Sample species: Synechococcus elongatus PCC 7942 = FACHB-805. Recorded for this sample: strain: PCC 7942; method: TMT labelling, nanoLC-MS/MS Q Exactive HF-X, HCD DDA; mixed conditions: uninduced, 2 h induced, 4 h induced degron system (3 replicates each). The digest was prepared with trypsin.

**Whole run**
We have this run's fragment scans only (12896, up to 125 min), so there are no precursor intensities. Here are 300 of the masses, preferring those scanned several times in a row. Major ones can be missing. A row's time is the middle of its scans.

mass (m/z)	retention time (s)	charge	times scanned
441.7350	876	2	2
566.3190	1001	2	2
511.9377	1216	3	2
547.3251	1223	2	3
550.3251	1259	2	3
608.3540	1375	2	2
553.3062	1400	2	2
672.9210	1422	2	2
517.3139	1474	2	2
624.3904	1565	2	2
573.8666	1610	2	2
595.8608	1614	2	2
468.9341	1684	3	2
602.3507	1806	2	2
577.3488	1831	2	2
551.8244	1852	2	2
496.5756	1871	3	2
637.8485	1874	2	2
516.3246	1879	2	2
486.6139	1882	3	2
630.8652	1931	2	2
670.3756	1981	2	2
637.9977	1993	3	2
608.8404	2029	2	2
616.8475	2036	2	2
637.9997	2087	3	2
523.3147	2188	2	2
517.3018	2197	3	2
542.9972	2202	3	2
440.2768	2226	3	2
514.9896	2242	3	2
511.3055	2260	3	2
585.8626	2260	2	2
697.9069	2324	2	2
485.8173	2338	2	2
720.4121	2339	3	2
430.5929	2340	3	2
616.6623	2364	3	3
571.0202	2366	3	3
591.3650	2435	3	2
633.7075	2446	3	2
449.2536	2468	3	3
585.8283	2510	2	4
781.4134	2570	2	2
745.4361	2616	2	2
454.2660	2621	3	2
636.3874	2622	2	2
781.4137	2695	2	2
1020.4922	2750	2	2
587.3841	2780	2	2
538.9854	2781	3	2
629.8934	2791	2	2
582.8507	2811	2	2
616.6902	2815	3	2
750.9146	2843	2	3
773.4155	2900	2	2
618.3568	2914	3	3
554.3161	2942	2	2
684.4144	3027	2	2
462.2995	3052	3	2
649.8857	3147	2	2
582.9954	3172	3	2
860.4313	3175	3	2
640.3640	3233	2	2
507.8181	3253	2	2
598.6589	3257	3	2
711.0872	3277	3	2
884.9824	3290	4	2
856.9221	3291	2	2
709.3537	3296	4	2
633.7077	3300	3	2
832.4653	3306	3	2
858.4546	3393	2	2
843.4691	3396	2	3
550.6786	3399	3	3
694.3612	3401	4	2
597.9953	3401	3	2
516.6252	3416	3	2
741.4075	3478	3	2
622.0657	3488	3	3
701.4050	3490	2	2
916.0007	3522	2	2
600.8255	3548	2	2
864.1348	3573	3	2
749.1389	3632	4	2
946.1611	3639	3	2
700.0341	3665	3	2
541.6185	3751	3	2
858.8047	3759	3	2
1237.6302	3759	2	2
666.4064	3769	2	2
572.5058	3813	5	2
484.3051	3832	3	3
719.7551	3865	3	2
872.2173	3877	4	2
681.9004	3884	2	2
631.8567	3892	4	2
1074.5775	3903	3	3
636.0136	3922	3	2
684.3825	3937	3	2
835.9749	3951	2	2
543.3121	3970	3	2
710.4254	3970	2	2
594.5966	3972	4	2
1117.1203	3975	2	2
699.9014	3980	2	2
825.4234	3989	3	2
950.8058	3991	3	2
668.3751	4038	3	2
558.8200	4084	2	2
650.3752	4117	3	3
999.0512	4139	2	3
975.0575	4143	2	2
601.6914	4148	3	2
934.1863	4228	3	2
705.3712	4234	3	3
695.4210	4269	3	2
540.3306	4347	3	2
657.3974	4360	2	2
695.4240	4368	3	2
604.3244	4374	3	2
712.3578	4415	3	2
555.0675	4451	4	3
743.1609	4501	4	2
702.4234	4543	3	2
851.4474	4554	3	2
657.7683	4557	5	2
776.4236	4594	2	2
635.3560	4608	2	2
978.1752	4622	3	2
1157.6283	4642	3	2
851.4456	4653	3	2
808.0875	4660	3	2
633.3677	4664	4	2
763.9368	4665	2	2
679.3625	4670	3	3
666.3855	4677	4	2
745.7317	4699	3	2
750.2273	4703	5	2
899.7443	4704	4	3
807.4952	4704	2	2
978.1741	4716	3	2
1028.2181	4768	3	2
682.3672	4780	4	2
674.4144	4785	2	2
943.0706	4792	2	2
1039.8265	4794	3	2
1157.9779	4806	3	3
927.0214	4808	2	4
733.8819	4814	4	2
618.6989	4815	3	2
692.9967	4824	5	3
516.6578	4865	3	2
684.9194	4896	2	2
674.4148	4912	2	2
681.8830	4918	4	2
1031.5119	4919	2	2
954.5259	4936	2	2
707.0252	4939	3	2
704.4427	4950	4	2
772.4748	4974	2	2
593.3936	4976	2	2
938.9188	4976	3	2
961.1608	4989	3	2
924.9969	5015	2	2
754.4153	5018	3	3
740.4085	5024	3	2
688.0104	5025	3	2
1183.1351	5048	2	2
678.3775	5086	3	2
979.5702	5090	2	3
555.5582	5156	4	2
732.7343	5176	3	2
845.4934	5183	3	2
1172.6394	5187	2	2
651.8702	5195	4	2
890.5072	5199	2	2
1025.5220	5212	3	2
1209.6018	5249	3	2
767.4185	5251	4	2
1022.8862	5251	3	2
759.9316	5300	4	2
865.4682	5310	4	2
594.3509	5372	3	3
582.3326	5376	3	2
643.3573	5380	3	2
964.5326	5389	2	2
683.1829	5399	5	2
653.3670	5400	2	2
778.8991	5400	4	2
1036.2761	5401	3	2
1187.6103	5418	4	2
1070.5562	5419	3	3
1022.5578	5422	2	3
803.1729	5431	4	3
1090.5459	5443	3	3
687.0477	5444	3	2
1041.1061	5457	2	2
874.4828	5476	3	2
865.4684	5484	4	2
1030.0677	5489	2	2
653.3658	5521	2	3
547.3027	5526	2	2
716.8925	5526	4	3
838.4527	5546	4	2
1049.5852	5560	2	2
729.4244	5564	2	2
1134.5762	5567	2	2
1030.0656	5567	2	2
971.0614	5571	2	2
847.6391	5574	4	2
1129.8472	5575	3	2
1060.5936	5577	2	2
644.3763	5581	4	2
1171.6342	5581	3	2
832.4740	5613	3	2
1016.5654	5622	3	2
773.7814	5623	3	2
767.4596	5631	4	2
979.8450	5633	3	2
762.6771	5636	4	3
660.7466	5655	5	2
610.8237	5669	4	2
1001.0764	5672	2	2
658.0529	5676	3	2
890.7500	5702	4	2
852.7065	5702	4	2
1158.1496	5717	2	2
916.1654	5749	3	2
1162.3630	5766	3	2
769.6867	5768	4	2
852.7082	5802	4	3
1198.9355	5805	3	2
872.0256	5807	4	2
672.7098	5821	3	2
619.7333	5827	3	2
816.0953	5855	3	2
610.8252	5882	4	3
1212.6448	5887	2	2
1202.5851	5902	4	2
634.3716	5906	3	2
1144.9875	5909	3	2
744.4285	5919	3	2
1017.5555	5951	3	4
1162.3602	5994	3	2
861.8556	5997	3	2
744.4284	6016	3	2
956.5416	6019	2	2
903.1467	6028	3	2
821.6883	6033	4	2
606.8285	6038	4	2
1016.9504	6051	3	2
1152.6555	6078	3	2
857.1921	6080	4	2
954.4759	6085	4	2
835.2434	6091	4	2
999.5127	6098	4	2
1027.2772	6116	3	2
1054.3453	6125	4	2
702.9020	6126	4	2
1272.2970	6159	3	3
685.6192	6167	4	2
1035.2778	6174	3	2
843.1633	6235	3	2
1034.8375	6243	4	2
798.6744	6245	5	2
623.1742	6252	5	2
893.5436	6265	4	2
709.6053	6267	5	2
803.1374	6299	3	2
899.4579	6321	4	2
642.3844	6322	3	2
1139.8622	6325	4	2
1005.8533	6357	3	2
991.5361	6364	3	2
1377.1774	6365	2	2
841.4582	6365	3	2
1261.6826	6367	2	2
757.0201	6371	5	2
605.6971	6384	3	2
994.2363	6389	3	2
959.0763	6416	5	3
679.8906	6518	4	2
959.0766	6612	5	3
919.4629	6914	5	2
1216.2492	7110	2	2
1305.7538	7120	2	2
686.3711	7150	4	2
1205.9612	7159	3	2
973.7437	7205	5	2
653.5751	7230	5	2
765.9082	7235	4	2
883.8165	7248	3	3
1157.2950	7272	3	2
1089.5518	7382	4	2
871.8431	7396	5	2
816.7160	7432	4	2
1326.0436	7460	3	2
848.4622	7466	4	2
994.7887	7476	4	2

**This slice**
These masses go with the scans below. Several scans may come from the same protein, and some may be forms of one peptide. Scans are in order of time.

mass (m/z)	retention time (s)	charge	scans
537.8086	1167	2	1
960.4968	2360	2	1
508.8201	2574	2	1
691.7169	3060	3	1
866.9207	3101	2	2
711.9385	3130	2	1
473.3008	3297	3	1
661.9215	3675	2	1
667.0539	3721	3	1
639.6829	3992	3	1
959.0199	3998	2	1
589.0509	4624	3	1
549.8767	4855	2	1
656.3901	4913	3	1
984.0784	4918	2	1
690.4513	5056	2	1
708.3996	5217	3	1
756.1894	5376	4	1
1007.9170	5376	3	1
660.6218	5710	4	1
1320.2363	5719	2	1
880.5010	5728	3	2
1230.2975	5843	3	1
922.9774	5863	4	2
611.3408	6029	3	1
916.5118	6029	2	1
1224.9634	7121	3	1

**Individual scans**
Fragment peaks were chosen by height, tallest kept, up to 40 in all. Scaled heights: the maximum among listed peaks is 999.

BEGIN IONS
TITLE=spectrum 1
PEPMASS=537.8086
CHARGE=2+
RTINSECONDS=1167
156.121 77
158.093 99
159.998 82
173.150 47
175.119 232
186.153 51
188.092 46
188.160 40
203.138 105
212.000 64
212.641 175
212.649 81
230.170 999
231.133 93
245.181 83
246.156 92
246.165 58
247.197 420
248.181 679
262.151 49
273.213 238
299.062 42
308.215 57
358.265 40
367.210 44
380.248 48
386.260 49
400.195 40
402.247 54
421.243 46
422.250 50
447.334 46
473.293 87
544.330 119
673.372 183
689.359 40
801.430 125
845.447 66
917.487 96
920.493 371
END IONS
Explained peaks: y1 +R 175.12; y3 +QV 402.25; y6 +SAE 689.36; b2 +[TMT6plex]-GV 386.26; b3 +S 473.29; b4 +A 544.33; b5 +E 673.37; b6 +Q 801.43; y1-NH3 158.09; a2 358.27; cleaved tag 230.17
Possible peptides:
1. [TMT6plex]-GVSAEQVR (very strong, 99%)

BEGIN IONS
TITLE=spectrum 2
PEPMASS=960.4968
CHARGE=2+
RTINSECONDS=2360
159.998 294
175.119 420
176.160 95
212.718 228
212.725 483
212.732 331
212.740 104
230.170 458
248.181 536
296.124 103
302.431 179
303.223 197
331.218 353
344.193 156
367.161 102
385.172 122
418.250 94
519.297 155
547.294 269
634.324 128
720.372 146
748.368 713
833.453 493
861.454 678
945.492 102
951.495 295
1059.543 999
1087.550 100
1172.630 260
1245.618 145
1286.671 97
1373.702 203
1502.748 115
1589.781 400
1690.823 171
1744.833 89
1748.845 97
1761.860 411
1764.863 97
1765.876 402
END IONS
Explained peaks: y1 +R 175.12; y8 833.45; y10 +PE 1059.54; y11 +L 1172.63; y12 +N 1286.67; y13 +S 1373.70; y14 +E 1502.75; y15 +S 1589.78; b1 +[TMT6plex]-T 331.22; b2 +S 418.25; b3 +E 547.29; b4 +S 634.32; b5 +N 748.37; b6 +L 861.45; b8 +PE 1087.55; b10 +SA 1245.62; y3-NH3 344.19; a1 303.22; a3 519.30; a5 720.37; parent-H2O++ 951.50; internal-PESA 385.17; cleaved tag 230.17
Possible peptides:
1. [TMT6plex]-TSESNLPESAVSQSVR (very strong, 99%)

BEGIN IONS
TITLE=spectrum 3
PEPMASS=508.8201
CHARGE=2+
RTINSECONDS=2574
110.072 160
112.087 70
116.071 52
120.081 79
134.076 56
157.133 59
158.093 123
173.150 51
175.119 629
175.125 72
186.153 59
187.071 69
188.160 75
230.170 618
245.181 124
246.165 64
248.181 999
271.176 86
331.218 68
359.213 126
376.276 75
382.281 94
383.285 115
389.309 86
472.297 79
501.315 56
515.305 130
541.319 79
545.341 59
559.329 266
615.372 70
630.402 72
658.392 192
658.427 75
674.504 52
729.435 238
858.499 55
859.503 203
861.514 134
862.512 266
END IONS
Explained peaks: y1 +R 175.12; y5 545.34; y6 +L 658.43; b1 +[TMT6plex]-E 359.21; b2 +L 472.30; b3 +S 559.33; b4 +V 658.39; b5 +A 729.44; y1-NH3 158.09; y2-NH3 271.18; b3-H2O 541.32; a1 331.22; a4 630.40; imm R-NH3 112.09; cleaved tag 230.17
Possible peptides:
1. [TMT6plex]-ELSVALR (very strong, 99%)

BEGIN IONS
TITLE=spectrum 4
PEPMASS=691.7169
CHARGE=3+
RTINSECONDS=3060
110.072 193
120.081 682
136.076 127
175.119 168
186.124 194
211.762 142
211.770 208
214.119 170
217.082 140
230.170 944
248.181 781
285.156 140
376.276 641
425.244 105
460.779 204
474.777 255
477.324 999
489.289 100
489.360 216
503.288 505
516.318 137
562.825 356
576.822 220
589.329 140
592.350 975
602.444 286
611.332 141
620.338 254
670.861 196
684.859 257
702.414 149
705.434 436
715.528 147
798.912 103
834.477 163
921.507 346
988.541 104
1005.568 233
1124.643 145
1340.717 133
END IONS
Explained peaks: y1 +K[TMT6plex] 376.28; y2 +T 477.32; y3 +D 592.35; y4 +I 705.43; y5 +E 834.48; y6 +S 921.51; b6++ 474.78; b7 +G 1005.57; b7++ 503.29; b8++ +F 576.82; b9++ +S 620.34; b10++ +E 684.86; b12++ +ID 798.91; b3-NH3 589.33; b4-NH3 702.41; b7-NH3 988.54; b9-H2O++ 611.33; internal-SE 217.08; imm F 120.08; imm Y 136.08; cleaved tag 230.17
Possible peptides:
1. [TMT6plex]-RGYLTQGFSEIDTK[TMT6plex] (very strong, 99%)

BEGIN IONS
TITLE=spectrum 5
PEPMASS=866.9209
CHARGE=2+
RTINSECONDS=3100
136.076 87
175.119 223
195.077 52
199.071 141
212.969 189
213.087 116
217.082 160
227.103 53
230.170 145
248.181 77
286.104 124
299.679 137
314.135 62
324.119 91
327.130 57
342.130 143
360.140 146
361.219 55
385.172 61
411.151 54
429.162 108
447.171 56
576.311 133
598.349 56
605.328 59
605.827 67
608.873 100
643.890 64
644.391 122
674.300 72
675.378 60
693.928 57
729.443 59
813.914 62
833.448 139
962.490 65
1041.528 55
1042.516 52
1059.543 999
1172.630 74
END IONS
Compared with scan 2, this peptide measures about 187.15 Da lighter. The peaks in common include that scan's y1, y8, y10 and y11. Shifted by that mass: scan 2's b3 to 360.14, b4 to 447.17, b6 to 674.30.
Explained peaks: y1 +R 175.12; y3 +SV 361.22; y5 +SQ 576.31; y6 +V 675.38; y8 +SA 833.45; y9 +E 962.49; y10 +P 1059.54; y11 +L 1172.63; b3 +[Acetyl]-TSE 360.14; b4 +S 447.17; b6 +NL 674.30; y10-H2O 1041.53; y10-NH3 1042.52; b2-H2O 213.09; b3-H2O 342.13; b4-H2O 429.16; internal-SE-H2O 199.07; internal-SE 217.08; internal-PE 227.10; internal-PES 314.14; internal-PESA 385.17
Possible peptides:
1. [Acetyl]-TSESNLPESAVSQSVR (very strong, 99%)

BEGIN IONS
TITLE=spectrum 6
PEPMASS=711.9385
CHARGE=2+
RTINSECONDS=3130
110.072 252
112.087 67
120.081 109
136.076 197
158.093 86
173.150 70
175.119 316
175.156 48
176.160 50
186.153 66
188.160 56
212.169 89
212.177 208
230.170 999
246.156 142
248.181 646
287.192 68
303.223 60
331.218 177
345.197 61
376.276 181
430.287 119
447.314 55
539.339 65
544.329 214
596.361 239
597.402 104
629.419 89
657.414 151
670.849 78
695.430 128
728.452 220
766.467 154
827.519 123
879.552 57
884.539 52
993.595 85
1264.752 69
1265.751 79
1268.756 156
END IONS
Explained peaks: y1 +K[TMT6plex] 376.28; y2 +Y 539.34; y3 +G 596.36; y4 +V 695.43; y5 +A 766.47; y6 +L 879.55; y7 +N 993.60; b1 +[TMT6plex]-T 331.22; b2 +V 430.29; b3 +N 544.33; b4 +L 657.41; b5 +A 728.45; b6 +V 827.52; b7 +G 884.54; a1 303.22; a4 629.42; imm Y 136.08; cleaved tag 230.17
Possible peptides:
1. [TMT6plex]-TVNLAVGYK[TMT6plex] (very strong, 99%)

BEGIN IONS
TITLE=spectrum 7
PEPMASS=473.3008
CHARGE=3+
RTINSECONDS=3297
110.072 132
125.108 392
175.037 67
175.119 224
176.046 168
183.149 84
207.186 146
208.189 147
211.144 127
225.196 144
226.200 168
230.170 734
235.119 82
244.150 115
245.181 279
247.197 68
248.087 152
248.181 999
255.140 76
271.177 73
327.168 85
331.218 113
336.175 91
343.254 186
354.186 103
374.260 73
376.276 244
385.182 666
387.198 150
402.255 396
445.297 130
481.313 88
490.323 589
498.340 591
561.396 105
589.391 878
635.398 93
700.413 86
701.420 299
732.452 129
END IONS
Explained peaks: y1 +R 175.12; y4 +PLI 498.34; y5 +H 635.40; y6 +P 732.45; b1 +[TMT6plex]-I 343.25; b2 +F 490.32; b3 +V 589.39; y2-NH3 271.18; y4-NH3 481.31; a3 561.40; imm H 110.07; cleaved tag 230.17
Possible peptides:
1. [TMT6plex]-IFVPPHPLIR (very strong, 99%)

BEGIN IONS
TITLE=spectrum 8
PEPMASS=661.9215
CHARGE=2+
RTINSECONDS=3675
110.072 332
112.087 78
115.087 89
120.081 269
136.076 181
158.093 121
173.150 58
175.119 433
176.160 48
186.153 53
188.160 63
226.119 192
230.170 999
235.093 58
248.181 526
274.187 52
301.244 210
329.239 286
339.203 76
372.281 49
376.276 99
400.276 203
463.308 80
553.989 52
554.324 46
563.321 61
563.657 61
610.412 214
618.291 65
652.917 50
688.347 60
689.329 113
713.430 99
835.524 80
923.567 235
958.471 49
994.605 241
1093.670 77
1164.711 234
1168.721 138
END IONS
Explained peaks: y1 +R 175.12; y6 713.43; y8 +PL 923.57; y9 +A 994.61; b1 +[TMT6plex]-V 329.24; b2 +A 400.28; b4 +PL 610.41; b6 +PQ 835.52; y1-NH3 158.09; a1 301.24; a2 372.28; parent-H2O++ 652.92; internal-LPQ 339.20; imm R-NH3 112.09; cleaved tag 230.17
Possible peptides:
1. [TMT6plex]-VAPLPQIISR (very strong, 99%)

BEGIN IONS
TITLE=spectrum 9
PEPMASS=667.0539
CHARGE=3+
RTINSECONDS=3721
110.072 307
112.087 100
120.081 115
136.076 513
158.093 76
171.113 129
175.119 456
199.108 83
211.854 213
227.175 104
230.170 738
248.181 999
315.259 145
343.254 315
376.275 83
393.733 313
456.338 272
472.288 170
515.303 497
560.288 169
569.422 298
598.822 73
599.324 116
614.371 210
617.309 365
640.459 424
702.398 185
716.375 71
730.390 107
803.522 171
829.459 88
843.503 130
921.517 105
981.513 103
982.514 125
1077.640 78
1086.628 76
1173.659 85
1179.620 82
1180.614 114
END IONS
Explained peaks: y1 +R 175.12; y4 +PLS 472.29; y7++ +SAR 393.73; y11++ 598.82; b1 +[TMT6plex]-L 343.25; b2 +L 456.34; b3 +L 569.42; b4 +A 640.46; b5 +Y 803.52; y1-NH3 158.09; y9-NH3 981.51; y11-NH3 1179.62; a1 315.26; imm R-NH3 112.09; imm Y 136.08; cleaved tag 230.17; y9-NH3 13C 982.51; y11-NH3 13C 1180.61
Possible peptides:
1. [TMT6plex]-LLLAYPTPDSARPLSR (very strong, 99%)

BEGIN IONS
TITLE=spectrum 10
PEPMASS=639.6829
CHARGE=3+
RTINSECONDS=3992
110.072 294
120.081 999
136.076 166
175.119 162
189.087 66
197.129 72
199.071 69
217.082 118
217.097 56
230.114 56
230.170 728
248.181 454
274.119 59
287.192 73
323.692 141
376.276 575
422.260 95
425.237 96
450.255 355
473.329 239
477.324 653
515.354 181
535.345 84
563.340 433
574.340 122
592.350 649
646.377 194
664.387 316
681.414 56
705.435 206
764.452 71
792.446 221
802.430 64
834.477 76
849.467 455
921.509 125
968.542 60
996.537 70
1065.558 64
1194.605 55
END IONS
Relative to scan 4, this peptide measures about 156.10 Da lighter. Recurring here: scan 4's y1, y2, y3, y4, y5 and y6. Shifted by that mass: that scan's b7 to 849.47 (b6 here).
Explained peaks: y1 +K[TMT6plex] 376.28; y2 +T 477.32; y3 +D 592.35; y4 +I 705.44; y5 +E 834.48; y6 +S 921.51; b1 +[TMT6plex]-G 287.19; b2 +Y 450.26; b3 +L 563.34; b4 +T 664.39; b5 +Q 792.45; b6 +G 849.47; b7 +F 996.54; y3-H2O 574.34; b4-H2O 646.38; b8-H2O 1065.56; b9-H2O 1194.61; a2 422.26; a3 535.35; a5 764.45; a7 968.54; internal-SE-CO 189.09; internal-SE-H2O 199.07; internal-SE 217.08; internal-TQ 230.11; imm F 120.08; imm Y 136.08; cleaved tag 230.17
Possible peptides:
1. [TMT6plex]-GYLTQGFSEIDTK[TMT6plex] (very strong, 99%)

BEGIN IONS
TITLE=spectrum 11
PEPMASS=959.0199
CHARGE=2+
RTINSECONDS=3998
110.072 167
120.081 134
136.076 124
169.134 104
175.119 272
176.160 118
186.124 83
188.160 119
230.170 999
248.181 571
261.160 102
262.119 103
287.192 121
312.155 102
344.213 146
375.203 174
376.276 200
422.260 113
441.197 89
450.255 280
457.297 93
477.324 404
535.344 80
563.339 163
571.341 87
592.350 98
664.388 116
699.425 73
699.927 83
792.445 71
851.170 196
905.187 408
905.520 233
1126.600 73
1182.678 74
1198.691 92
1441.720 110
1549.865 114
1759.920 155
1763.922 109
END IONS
Same neutral mass as scan 10, in a different charge state and at about the same time. The peaks in common include that scan's b1, b2, b3, b4, b5, y1, y2 and y3.
Explained peaks: y1 +K[TMT6plex] 376.28; y2 +T 477.32; y3 +D 592.35; b1 +[TMT6plex]-G 287.19; b2 +Y 450.26; b3 +L 563.34; b4 +T 664.39; b5 +Q 792.45; a2 422.26; a3 535.34; imm F 120.08; imm Y 136.08; cleaved tag 230.17
Possible peptides:
1. [TMT6plex]-GYLTQGFSEIDTK[TMT6plex] (very strong, 99%)

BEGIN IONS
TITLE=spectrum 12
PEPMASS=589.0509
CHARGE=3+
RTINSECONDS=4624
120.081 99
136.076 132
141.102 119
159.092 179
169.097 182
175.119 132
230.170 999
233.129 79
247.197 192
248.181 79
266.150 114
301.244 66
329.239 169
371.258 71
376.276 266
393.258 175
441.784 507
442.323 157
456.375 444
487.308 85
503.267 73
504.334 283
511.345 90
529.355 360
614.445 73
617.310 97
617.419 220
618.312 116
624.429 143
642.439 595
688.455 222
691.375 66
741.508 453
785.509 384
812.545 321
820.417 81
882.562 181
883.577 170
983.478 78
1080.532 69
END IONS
Explained peaks: y1 +K[TMT6plex] 376.28; y2 +Q 504.33; y3 +L 617.42; y4 +A 688.46; y5 +P 785.51; y5++ 393.26; y6 +P 882.56; y6++ 441.78; b1 +[TMT6plex]-V 329.24; b2 +L 442.32; b3 +S 529.36; b4 +I 642.44; b5 +V 741.51; b6 +A 812.55; b7 +A 883.58; y2-NH3 487.31; b3-H2O 511.35; b4-H2O 624.43; a1 301.24; a4 614.45; internal-AP-CO 141.10; internal-AP 169.10; internal-APP 266.15; cleaved tag 230.17
Possible peptides:
1. [TMT6plex]-VLSIVAAPPALQK[TMT6plex] (very strong, 99%)

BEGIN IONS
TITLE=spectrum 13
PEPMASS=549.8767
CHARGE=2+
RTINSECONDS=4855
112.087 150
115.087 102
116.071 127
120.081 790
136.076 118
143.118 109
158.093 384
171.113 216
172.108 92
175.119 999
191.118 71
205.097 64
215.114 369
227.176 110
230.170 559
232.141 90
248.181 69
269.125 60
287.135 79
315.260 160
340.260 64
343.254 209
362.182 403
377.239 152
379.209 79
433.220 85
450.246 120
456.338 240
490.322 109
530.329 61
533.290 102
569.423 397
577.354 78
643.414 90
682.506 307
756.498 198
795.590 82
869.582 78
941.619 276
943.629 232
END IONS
Explained peaks: y1 +R 175.12; y4 +LLE 530.33; y5 +L 643.41; y6 +L 756.50; b1 +[TMT6plex]-I 343.25; b2 +L 456.34; b3 +L 569.42; b4 +L 682.51; b5 +L 795.59; y1-NH3 158.09; y2-NH3 287.14; a1 315.26; internal-LLL 340.26; imm R-NH3 112.09; cleaved tag 230.17
Possible peptides:
1. [TMT6plex]-ILLLLER (very strong, 99%)

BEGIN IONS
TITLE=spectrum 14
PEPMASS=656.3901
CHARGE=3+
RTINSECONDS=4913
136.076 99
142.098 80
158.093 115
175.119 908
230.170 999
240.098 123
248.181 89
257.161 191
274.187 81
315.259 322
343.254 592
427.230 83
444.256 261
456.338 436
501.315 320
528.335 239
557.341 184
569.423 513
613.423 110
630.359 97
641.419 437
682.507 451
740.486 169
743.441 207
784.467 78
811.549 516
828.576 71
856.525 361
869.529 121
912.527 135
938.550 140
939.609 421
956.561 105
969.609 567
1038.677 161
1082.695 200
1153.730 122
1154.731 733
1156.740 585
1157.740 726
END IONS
Explained peaks: y1 +R 175.12; y4 +PTA 444.26; y5 +L 557.34; y7 +QV 784.47; y8 +Q 912.53; b4 528.34; b5 +L 641.42; b6 +V 740.49; b7 +E 869.53; b8 +S 956.56; y1-NH3 158.09; y4-NH3 427.23; b8-H2O 938.55; a5 613.42; cleaved tag 230.17
Possible peptides:
1. [TMT6plex]-AGLGLVESVQQVLPTAR (very strong, 99%)
Another precursor seems to contribute: [TMT6plex]-LLLLEQVVR (2+, m/z 656.43): y2 274.19; b2 456.34; y4 501.32; b3 569.42; y5 630.36; b4 682.51; y6 743.44; b5 811.55; y7 856.53; b6 939.61; y8 969.61; b7 1038.68

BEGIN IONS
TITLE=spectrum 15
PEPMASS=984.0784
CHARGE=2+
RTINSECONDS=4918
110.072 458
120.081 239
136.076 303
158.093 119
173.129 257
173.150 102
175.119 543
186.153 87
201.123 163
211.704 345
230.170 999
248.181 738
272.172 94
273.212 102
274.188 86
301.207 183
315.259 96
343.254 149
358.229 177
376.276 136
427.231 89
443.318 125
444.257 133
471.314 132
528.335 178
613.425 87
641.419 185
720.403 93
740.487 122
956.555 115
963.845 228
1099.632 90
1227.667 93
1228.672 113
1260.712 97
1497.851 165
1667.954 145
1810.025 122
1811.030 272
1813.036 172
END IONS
Same neutral mass as scan 14, in a different charge state and at about the same time. Shared peaks include scan 14's b4, b5, b6, b8, y1 and y4.
Explained peaks: y1 +R 175.12; y4 +PTA 444.26; y11 1227.67; b1 +[TMT6plex]-A 301.21; b2 +G 358.23; b3 +L 471.31; b4 +G 528.34; b5 +L 641.42; b6 +V 740.49; b8 +ES 956.56; y1-NH3 158.09; y4-NH3 427.23; a1 273.21; a3 443.32; a5 613.43; cleaved tag 230.17; y11 13C 1228.67
Possible peptides:
1. [TMT6plex]-AGLGLVESVQQVLPTAR (very strong, 99%)

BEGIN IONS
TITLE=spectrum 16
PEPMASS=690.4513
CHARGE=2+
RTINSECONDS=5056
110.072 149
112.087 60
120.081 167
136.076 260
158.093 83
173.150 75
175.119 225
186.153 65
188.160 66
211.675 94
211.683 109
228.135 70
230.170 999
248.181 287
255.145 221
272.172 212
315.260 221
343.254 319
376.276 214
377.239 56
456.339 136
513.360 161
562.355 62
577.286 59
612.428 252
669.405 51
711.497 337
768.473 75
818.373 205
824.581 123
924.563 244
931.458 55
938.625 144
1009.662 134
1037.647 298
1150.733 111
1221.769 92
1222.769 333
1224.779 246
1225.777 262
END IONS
Explained peaks: y1 +R 175.12; y2 +P 272.17; y6 669.41; y7 +V 768.47; y9 +GV 924.56; y10 +L 1037.65; b1 +[TMT6plex]-L 343.25; b2 +L 456.34; b3 +G 513.36; b4 +V 612.43; b5 +V 711.50; b6 +L 824.58; b7 +N 938.63; b8 +A 1009.66; y1-NH3 158.09; y2-NH3 255.15; a1 315.26; internal-LN 228.14; imm R-NH3 112.09; cleaved tag 230.17
Possible peptides:
1. [TMT6plex]-LLGVVLNAVPR (very strong, 99%)

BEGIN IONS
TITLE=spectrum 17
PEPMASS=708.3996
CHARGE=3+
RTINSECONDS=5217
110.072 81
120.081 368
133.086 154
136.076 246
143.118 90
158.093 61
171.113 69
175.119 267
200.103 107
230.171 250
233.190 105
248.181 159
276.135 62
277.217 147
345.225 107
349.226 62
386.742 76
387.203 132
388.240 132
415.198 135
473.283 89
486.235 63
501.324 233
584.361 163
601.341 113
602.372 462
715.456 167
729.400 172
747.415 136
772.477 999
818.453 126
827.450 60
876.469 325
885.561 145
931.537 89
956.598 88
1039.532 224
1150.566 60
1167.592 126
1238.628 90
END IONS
Explained peaks: y1 +R 175.12; y3 +GL 345.23; y4 +Q 473.28; y5 +Q 601.34; y6 +Q 729.40; y7 +F 876.47; y8 +Y 1039.53; y9 +Q 1167.59; y10 +A 1238.63; b2 +[TMT6plex]-SA 388.24; b3 +L 501.32; b4 +T 602.37; b5 +L 715.46; b6 +G 772.48; b7 +I 885.56; b8 +A 956.60; y1-NH3 158.09; y9-NH3 1150.57; b4-H2O 584.36; internal-LG-CO 143.12; internal-LG 171.11; internal-AQ 200.10; internal-FQ 276.14; imm F 120.08; imm Y 136.08; cleaved tag 230.17
Possible peptides:
1. [TMT6plex]-SALTLGIAQYFQQQGLR (very strong, 99%)

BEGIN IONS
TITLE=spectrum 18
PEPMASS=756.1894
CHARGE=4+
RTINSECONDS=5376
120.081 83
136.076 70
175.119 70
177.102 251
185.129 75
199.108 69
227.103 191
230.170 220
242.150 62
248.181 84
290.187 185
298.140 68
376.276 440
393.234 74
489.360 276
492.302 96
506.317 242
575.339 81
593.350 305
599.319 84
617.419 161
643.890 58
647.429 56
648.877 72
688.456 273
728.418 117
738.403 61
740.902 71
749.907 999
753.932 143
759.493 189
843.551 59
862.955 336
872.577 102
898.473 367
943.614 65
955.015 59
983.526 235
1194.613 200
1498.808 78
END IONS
Explained peaks: y1 +K[TMT6plex] 376.28; y2 +L 489.36; y3 +Q 617.42; y4 +A 688.46; y5 +A 759.49; y6 +L 872.58; y7 +A 943.61; b10++ 648.88; b12 +SD 1498.81; b12++ 749.91; b14++ +PE 862.96; b15++ +A 898.47; b16++ +L 955.02; b17++ +G 983.53; b12-H2O++ 740.90; internal-AL 185.13; internal-PT 199.11; internal-PE 227.10; internal-QL 242.15; internal-PEA 298.14; cleaved tag 230.17
Possible peptides:
1. [TMT6plex]-LLRDQVSGPTSDPEALGLALAAQLK[TMT6plex] (very strong, 99%)

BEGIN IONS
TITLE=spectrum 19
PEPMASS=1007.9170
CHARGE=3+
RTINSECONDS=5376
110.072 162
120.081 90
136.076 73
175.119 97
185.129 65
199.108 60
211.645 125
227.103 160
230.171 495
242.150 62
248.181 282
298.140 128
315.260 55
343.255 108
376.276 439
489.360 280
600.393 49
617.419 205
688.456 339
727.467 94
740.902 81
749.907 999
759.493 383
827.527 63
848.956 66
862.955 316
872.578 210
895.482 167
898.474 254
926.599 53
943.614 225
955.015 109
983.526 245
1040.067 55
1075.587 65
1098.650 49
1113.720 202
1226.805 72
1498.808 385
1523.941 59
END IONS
The same neutral mass as scan 18, in a different charge state and at about the same time. Recurring here: scan 18's b17++, y1, y2, y3, y4, y5, y6 and y7.
Explained peaks: y1 +K[TMT6plex] 376.28; y2 +L 489.36; y3 +Q 617.42; y4 +A 688.46; y5 +A 759.49; y6 +L 872.58; y7 +A 943.61; y9 +GL 1113.72; y10 +L 1226.81; y13 +PEA 1523.94; b1 +[TMT6plex]-L 343.26; b4 +LRD 727.47; b8 1098.65; b12 1498.81; b12++ 749.91; b14++ +PE 862.96; b15++ +A 898.47; b16++ +L 955.02; b17++ +G 983.53; b18++ +L 1040.07; b19++ +A 1075.59; y3-NH3 600.39; b12-H2O++ 740.90; a1 315.26; internal-AL 185.13; internal-PT 199.11; internal-PE 227.10; internal-QL 242.15; internal-PEA 298.14; cleaved tag 230.17
Possible peptides:
1. [TMT6plex]-LLRDQVSGPTSDPEALGLALAAQLK[TMT6plex] (very strong, 99%)

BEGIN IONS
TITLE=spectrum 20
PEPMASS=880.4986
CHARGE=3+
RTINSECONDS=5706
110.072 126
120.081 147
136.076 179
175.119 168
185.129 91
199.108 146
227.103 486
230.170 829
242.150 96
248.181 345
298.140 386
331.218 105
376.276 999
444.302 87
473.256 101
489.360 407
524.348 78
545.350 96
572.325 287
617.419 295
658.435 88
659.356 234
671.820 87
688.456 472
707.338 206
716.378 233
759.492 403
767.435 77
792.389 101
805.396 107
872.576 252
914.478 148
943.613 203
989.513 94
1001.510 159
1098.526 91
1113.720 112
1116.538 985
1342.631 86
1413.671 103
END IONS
Against scan 18, this peptide measures about 382.25 Da lighter. The peaks in common include that scan's y1, y2, y3, y4, y5, y6 and y7. Moved by the same mass: scan 18's b12 to 1116.54 (b9 here).
Explained peaks: y1 +K[TMT6plex] 376.28; y2 +L 489.36; y3 +Q 617.42; y4 +A 688.46; y5 +A 759.49; y6 +L 872.58; y7 +A 943.61; y9 +GL 1113.72; b2 +[TMT6plex]-DQ 473.26; b3 +V 572.33; b4 +S 659.36; b5 +G 716.38; b7 +PT 914.48; b8 +S 1001.51; b9 +D 1116.54; b11 +PE 1342.63; b12 +A 1413.67; b9-H2O 1098.53; internal-AL 185.13; internal-PT 199.11; internal-PE 227.10; internal-QL 242.15; internal-PEA 298.14; cleaved tag 230.17
Possible peptides:
1. [TMT6plex]-DQVSGPTSDPEALGLALAAQLK[TMT6plex] (very strong, 99%)

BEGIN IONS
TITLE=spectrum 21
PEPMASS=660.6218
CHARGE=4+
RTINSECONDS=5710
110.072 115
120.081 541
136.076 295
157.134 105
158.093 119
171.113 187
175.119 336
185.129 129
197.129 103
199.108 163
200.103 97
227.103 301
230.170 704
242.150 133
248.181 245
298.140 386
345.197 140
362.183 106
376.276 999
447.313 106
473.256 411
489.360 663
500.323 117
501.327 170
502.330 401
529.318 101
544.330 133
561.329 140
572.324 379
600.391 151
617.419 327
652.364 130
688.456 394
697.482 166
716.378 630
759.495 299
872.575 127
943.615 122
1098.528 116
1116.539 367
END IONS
Same neutral mass as scan 20, at another charge and at about the same time. Shared peaks include scan 20's b9, y1, y2, y3, y4, y5, y6 and y7.
Explained peaks: y1 +K[TMT6plex] 376.28; y2 +L 489.36; y3 +Q 617.42; y4 +A 688.46; y5 +A 759.50; y6 +L 872.58; y7 +A 943.62; b1 +[TMT6plex]-D 345.20; b2 +Q 473.26; b3 +V 572.32; b5 +SG 716.38; b9 1116.54; y3-NH3 600.39; b9-H2O 1098.53; a3 544.33; internal-AL-CO 157.13; internal-LG 171.11; internal-AL 185.13; internal-PT 199.11; internal-AQ 200.10; internal-PE 227.10; internal-QL 242.15; internal-PEA 298.14; cleaved tag 230.17
Possible peptides:
1. [TMT6plex]-DQVSGPTSDPEALGLALAAQLK[TMT6plex] (very strong, 99%)

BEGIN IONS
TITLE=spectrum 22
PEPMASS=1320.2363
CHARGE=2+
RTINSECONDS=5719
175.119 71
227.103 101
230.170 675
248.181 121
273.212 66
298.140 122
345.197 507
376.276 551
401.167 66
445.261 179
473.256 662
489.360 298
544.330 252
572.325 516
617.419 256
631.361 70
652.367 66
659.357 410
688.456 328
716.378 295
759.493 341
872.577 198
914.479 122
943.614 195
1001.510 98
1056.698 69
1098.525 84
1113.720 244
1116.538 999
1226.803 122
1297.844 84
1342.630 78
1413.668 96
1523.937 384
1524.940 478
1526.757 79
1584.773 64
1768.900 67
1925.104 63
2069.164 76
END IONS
The same neutral mass as scan 21, at another charge and at about the same time. Recurring here: that scan's b9, y1, y2, y3, y4, y5, y6 and y7.
Explained peaks: y1 +K[TMT6plex] 376.28; y2 +L 489.36; y3 +Q 617.42; y4 +A 688.46; y5 +A 759.49; y6 +L 872.58; y7 +A 943.61; y8 +L 1056.70; y9 +G 1113.72; y10 +L 1226.80; y11 +A 1297.84; y13 +PE 1523.94; b1 +[TMT6plex]-D 345.20; b2 +Q 473.26; b3 +V 572.33; b4 +S 659.36; b5 +G 716.38; b7 +PT 914.48; b8 +S 1001.51; b9 +D 1116.54; b11 +PE 1342.63; b12 +A 1413.67; b13 +L 1526.76; b9-H2O 1098.53; a2 445.26; a3 544.33; a4 631.36; internal-PE 227.10; internal-PEA 298.14; internal-PTSD 401.17; cleaved tag 230.17; y13 13C 1524.94
Possible peptides:
1. [TMT6plex]-DQVSGPTSDPEALGLALAAQLK[TMT6plex] (very strong, 99%)

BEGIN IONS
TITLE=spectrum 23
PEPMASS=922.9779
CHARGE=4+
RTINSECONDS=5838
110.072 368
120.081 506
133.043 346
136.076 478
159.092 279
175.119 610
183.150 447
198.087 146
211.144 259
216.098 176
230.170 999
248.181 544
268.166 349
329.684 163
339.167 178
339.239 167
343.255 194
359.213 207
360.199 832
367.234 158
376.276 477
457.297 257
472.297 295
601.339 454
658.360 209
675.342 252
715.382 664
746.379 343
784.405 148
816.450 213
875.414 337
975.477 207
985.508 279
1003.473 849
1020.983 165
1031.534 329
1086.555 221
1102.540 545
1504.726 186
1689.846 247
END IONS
Explained peaks: y1 +R 175.12; y3 +GQ 360.20; y6 +SLD 675.34; y7 +A 746.38; b1 +[TMT6plex]-E 359.21; b2 +L 472.30; b3 +E 601.34; b4 +G 658.36; b5 +G 715.38; b6 +C[Carbamidomethyl] 875.41; b7 +Q 1003.47; b8 +V 1102.54; y10-CH4SO 985.51; y11-CH4SO 1086.56; a7 975.48; internal-PIG 268.17; internal-VPIG 367.23; imm C(cam) 133.04; cleaved tag 230.17
Possible peptides:
1. [TMT6plex]-ELEGGC[Carbamidomethyl]QVPIGVNTAIADGTLTLTGM[Oxidation]VASLDGQR (strong, 90%)

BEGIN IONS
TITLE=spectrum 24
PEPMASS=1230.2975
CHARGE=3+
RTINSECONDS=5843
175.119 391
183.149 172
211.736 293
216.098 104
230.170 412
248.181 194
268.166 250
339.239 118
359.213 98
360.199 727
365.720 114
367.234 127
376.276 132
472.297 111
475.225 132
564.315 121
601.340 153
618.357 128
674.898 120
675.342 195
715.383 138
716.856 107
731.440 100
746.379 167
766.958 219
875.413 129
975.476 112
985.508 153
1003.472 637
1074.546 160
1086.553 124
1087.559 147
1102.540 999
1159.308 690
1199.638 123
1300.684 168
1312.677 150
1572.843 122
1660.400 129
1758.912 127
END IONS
Same neutral mass as scan 23, at another charge and at about the same time. Shared peaks include that scan's b5, b6, b7, b8, y1, y3, y6 and y7.
Explained peaks: y1 +R 175.12; y3 +GQ 360.20; y4 +D 475.23; y6 +SL 675.34; y7 +A 746.38; b1 +[TMT6plex]-E 359.21; b2 +L 472.30; b3 +E 601.34; b5 +GG 715.38; b6 +C[Carbamidomethyl] 875.41; b7 +Q 1003.47; b8 +V 1102.54; b10 +PI 1312.68; y10-CH4SO 985.51; y11-CH4SO 1086.55; y12-CH4SO 1199.64; y13-CH4SO 1300.68; a7 975.48; a8 1074.55; internal-NT 216.10; internal-PIG 268.17; internal-VPIG 367.23; cleaved tag 230.17; y11-CH4SO 13C 1087.56
Possible peptides:
1. [TMT6plex]-ELEGGC[Carbamidomethyl]QVPIGVNTAIADGTLTLTGM[Oxidation]VASLDGQR (strong, 90%)

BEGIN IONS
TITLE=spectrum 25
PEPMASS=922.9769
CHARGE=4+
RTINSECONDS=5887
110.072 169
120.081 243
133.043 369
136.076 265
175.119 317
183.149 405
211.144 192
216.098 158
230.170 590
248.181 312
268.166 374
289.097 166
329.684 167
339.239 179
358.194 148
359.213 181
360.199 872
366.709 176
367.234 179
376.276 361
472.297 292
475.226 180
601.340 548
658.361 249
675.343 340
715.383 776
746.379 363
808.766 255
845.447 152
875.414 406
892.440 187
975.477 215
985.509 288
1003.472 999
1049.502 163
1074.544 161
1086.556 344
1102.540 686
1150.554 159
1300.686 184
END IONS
Same precursor as scan 23. Shared peaks include that scan's b5, b6, b7, b8, y1, y3, y6 and y7.
Explained peaks: y1 +R 175.12; y3 +GQ 360.20; y4 +D 475.23; y6 +SL 675.34; y7 +A 746.38; y8 +V 845.45; y10 +GM[Oxidation] 1049.50; y11 +T 1150.55; b1 +[TMT6plex]-E 359.21; b2 +L 472.30; b3 +E 601.34; b4 +G 658.36; b5 +G 715.38; b6 +C[Carbamidomethyl] 875.41; b7 +Q 1003.47; b8 +V 1102.54; y10-CH4SO 985.51; y11-CH4SO 1086.56; y13-CH4SO 1300.69; a7 975.48; a8 1074.54; internal-PI-CO 183.15; internal-PI 211.14; internal-NT 216.10; internal-PIG 268.17; internal-C[Carbamidomethyl]Q 289.10; internal-VPIG 367.23; imm C(cam) 133.04; cleaved tag 230.17
Possible peptides:
1. [TMT6plex]-ELEGGC[Carbamidomethyl]QVPIGVNTAIADGTLTLTGM[Oxidation]VASLDGQR (strong, 90%)

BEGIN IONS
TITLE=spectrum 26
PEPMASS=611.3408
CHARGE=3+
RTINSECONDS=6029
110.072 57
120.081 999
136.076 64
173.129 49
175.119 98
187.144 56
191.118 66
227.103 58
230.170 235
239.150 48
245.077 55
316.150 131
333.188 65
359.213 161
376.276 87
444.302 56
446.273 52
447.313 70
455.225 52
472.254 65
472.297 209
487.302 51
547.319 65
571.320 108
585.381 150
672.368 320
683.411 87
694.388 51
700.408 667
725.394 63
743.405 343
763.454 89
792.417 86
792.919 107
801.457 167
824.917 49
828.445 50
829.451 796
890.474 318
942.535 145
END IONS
Explained peaks: y3 +PEA 316.15; y4 +R 472.25; y5 +V 571.32; y6 +T 672.37; y7 +A 743.41; y8 +F 890.47; b1 +[TMT6plex]-E 359.21; b2 +I 472.30; b3 +L 585.38; b4 +D 700.41; b5 +E 829.45; b6 +I 942.54; y4-NH3 455.23; y7-H2O 725.39; a2 444.30; a5 801.46; internal-PE 227.10; internal-DE 245.08; imm F 120.08; cleaved tag 230.17
Possible peptides:
1. [TMT6plex]-EILDEIFATVRPEA (very strong, 99%)

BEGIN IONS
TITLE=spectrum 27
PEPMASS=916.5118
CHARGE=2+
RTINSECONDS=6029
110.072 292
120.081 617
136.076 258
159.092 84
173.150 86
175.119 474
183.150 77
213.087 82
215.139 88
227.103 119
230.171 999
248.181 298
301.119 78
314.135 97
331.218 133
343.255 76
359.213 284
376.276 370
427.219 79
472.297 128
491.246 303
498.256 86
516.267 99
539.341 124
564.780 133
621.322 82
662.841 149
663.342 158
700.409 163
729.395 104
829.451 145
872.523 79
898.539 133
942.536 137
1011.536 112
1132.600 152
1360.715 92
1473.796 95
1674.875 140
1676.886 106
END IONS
Same neutral mass as scan 26, in a different charge state and at about the same time. The peaks in common include that scan's b1, b2, b4, b5 and b6.
Explained peaks: y10 1132.60; y12 +LD 1360.72; y13 +I 1473.80; b1 +[TMT6plex]-E 359.21; b2 +I 472.30; b4 +LD 700.41; b5 +E 829.45; b6 +I 942.54; a1 331.22; imm F 120.08; cleaved tag 230.17
Possible peptides:
1. [TMT6plex]-EILDEIFATVRPEA (strong, 90%)

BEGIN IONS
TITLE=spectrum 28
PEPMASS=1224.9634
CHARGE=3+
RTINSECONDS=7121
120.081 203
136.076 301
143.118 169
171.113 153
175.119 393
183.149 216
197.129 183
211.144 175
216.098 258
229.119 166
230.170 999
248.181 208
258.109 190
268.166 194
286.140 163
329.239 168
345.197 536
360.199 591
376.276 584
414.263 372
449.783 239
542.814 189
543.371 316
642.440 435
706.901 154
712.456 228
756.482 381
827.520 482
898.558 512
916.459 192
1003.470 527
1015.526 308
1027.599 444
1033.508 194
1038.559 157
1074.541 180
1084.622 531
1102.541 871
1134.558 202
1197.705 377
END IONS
Compared with scan 24, this peptide measures about 16.00 Da lighter. The peaks in common include scan 24's b7, b8, y1 and y3.
Explained peaks: y1 +R 175.12; y3 +GQ 360.20; y10 1033.51; y11 +T 1134.56; b7 1003.47; b8 +V 1102.54; a8 1074.54; internal-PIG 268.17; internal-LDG 286.14; cleaved tag 230.17
Possible peptides:
1. [TMT6plex]-ELEGGC[Carbamidomethyl]QVPIGVNTAIADGTLTLTGMVASLDGQR (weak, 60%)
2. none of these (weak, 40%)

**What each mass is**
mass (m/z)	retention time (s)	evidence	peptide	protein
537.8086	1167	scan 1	[TMT6plex]-GVSAEQVR	upp
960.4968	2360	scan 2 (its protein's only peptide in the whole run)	[TMT6plex]-TSESNLPESAVSQSVR	Cyanobacterial aminoacyl-tRNA synthetase CAAD domain-containing protein (Q31M57) (rests on one peptide)
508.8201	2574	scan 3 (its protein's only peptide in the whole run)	[TMT6plex]-ELSVALR	PGM1 C-terminal domain-containing protein (Q31R67) (rests on one peptide)
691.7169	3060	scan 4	[TMT6plex]-RGYLTQGFSEIDTK[TMT6plex]	Integral membrane protein-like (Q8KPT7)
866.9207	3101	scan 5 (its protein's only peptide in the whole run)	[Acetyl]-TSESNLPESAVSQSVR	Cyanobacterial aminoacyl-tRNA synthetase CAAD domain-containing protein (Q31M57) (rests on one peptide)
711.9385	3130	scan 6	[TMT6plex]-TVNLAVGYK[TMT6plex]	Integral membrane protein-like (Q8KPT7)
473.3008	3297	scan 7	[TMT6plex]-IFVPPHPLIR	upp
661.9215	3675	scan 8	[TMT6plex]-VAPLPQIISR	DRTGG domain-containing protein (Q31PX6)
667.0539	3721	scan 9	[TMT6plex]-LLLAYPTPDSARPLSR	Uncharacterized protein (Q31L52)
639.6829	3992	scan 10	[TMT6plex]-GYLTQGFSEIDTK[TMT6plex]	Integral membrane protein-like (Q8KPT7)
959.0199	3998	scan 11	[TMT6plex]-GYLTQGFSEIDTK[TMT6plex]	Integral membrane protein-like (Q8KPT7)
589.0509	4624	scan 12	[TMT6plex]-VLSIVAAPPALQK[TMT6plex]	upp
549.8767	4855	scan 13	[TMT6plex]-ILLLLER	Uncharacterized protein (Q31L52)
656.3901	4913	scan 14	[TMT6plex]-AGLGLVESVQQVLPTAR	upp
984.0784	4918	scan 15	[TMT6plex]-AGLGLVESVQQVLPTAR	upp
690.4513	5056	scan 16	[TMT6plex]-LLGVVLNAVPR	DRTGG domain-containing protein (Q31PX6)
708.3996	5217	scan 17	[TMT6plex]-SALTLGIAQYFQQQGLR	DRTGG domain-containing protein (Q31PX6)
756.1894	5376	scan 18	[TMT6plex]-LLRDQVSGPTSDPEALGLALAAQLK[TMT6plex]	hemC
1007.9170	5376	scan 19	[TMT6plex]-LLRDQVSGPTSDPEALGLALAAQLK[TMT6plex]	hemC
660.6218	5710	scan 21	[TMT6plex]-DQVSGPTSDPEALGLALAAQLK[TMT6plex]	hemC
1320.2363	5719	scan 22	[TMT6plex]-DQVSGPTSDPEALGLALAAQLK[TMT6plex]	hemC
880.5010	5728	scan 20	[TMT6plex]-DQVSGPTSDPEALGLALAAQLK[TMT6plex]	hemC
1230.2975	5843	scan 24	[TMT6plex]-ELEGGC[Carbamidomethyl]QVPIGVNTAIADGTLTLTGM[Oxidation]VASLDGQR	hemC
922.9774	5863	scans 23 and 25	[TMT6plex]-ELEGGC[Carbamidomethyl]QVPIGVNTAIADGTLTLTGM[Oxidation]VASLDGQR	hemC
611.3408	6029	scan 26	[TMT6plex]-EILDEIFATVRPEA	hemC
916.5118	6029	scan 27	[TMT6plex]-EILDEIFATVRPEA	hemC
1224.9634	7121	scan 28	[TMT6plex]-ELEGGC[Carbamidomethyl]QVPIGVNTAIADGTLTLTGMVASLDGQR (uncertain)	hemC, if the peptide is right

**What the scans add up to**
- Scans 1, 7, 12, 14 and 15: 4 peptides of Uracil phosphoribosyltransferase (upp, Q31MH4). These scans cover residues 7-16, 85-101 and 157-177 of its 217 residues.
- Scans 4, 6, 10 and 11: 3 peptides of Integral membrane protein-like (SED0021, Q8KPT7). These scans cover residues 45-53 and 122-135 of its 146 residues.
- Scans 8, 16 and 17: 3 peptides of DRTGG domain-containing protein (Synpcc7942_0863, Q31PX6). These scans cover residues 46-62, 198-208 and 318-327 of its 393 residues.
- Scans 9 and 13: 2 peptides of Uncharacterized protein (Synpcc7942_2187, Q31L52). These scans cover residues 5-20 and 68-74 of its 134 residues.
- Scans 18, 19, 20, 21, 22, 23, 24, 25, 26 and 27: 4 peptides of Porphobilinogen deaminase (hemC, Q31PM2). These scans cover residues 243-301 and 307-320 of its 320 residues. Scan 28 may belong here too.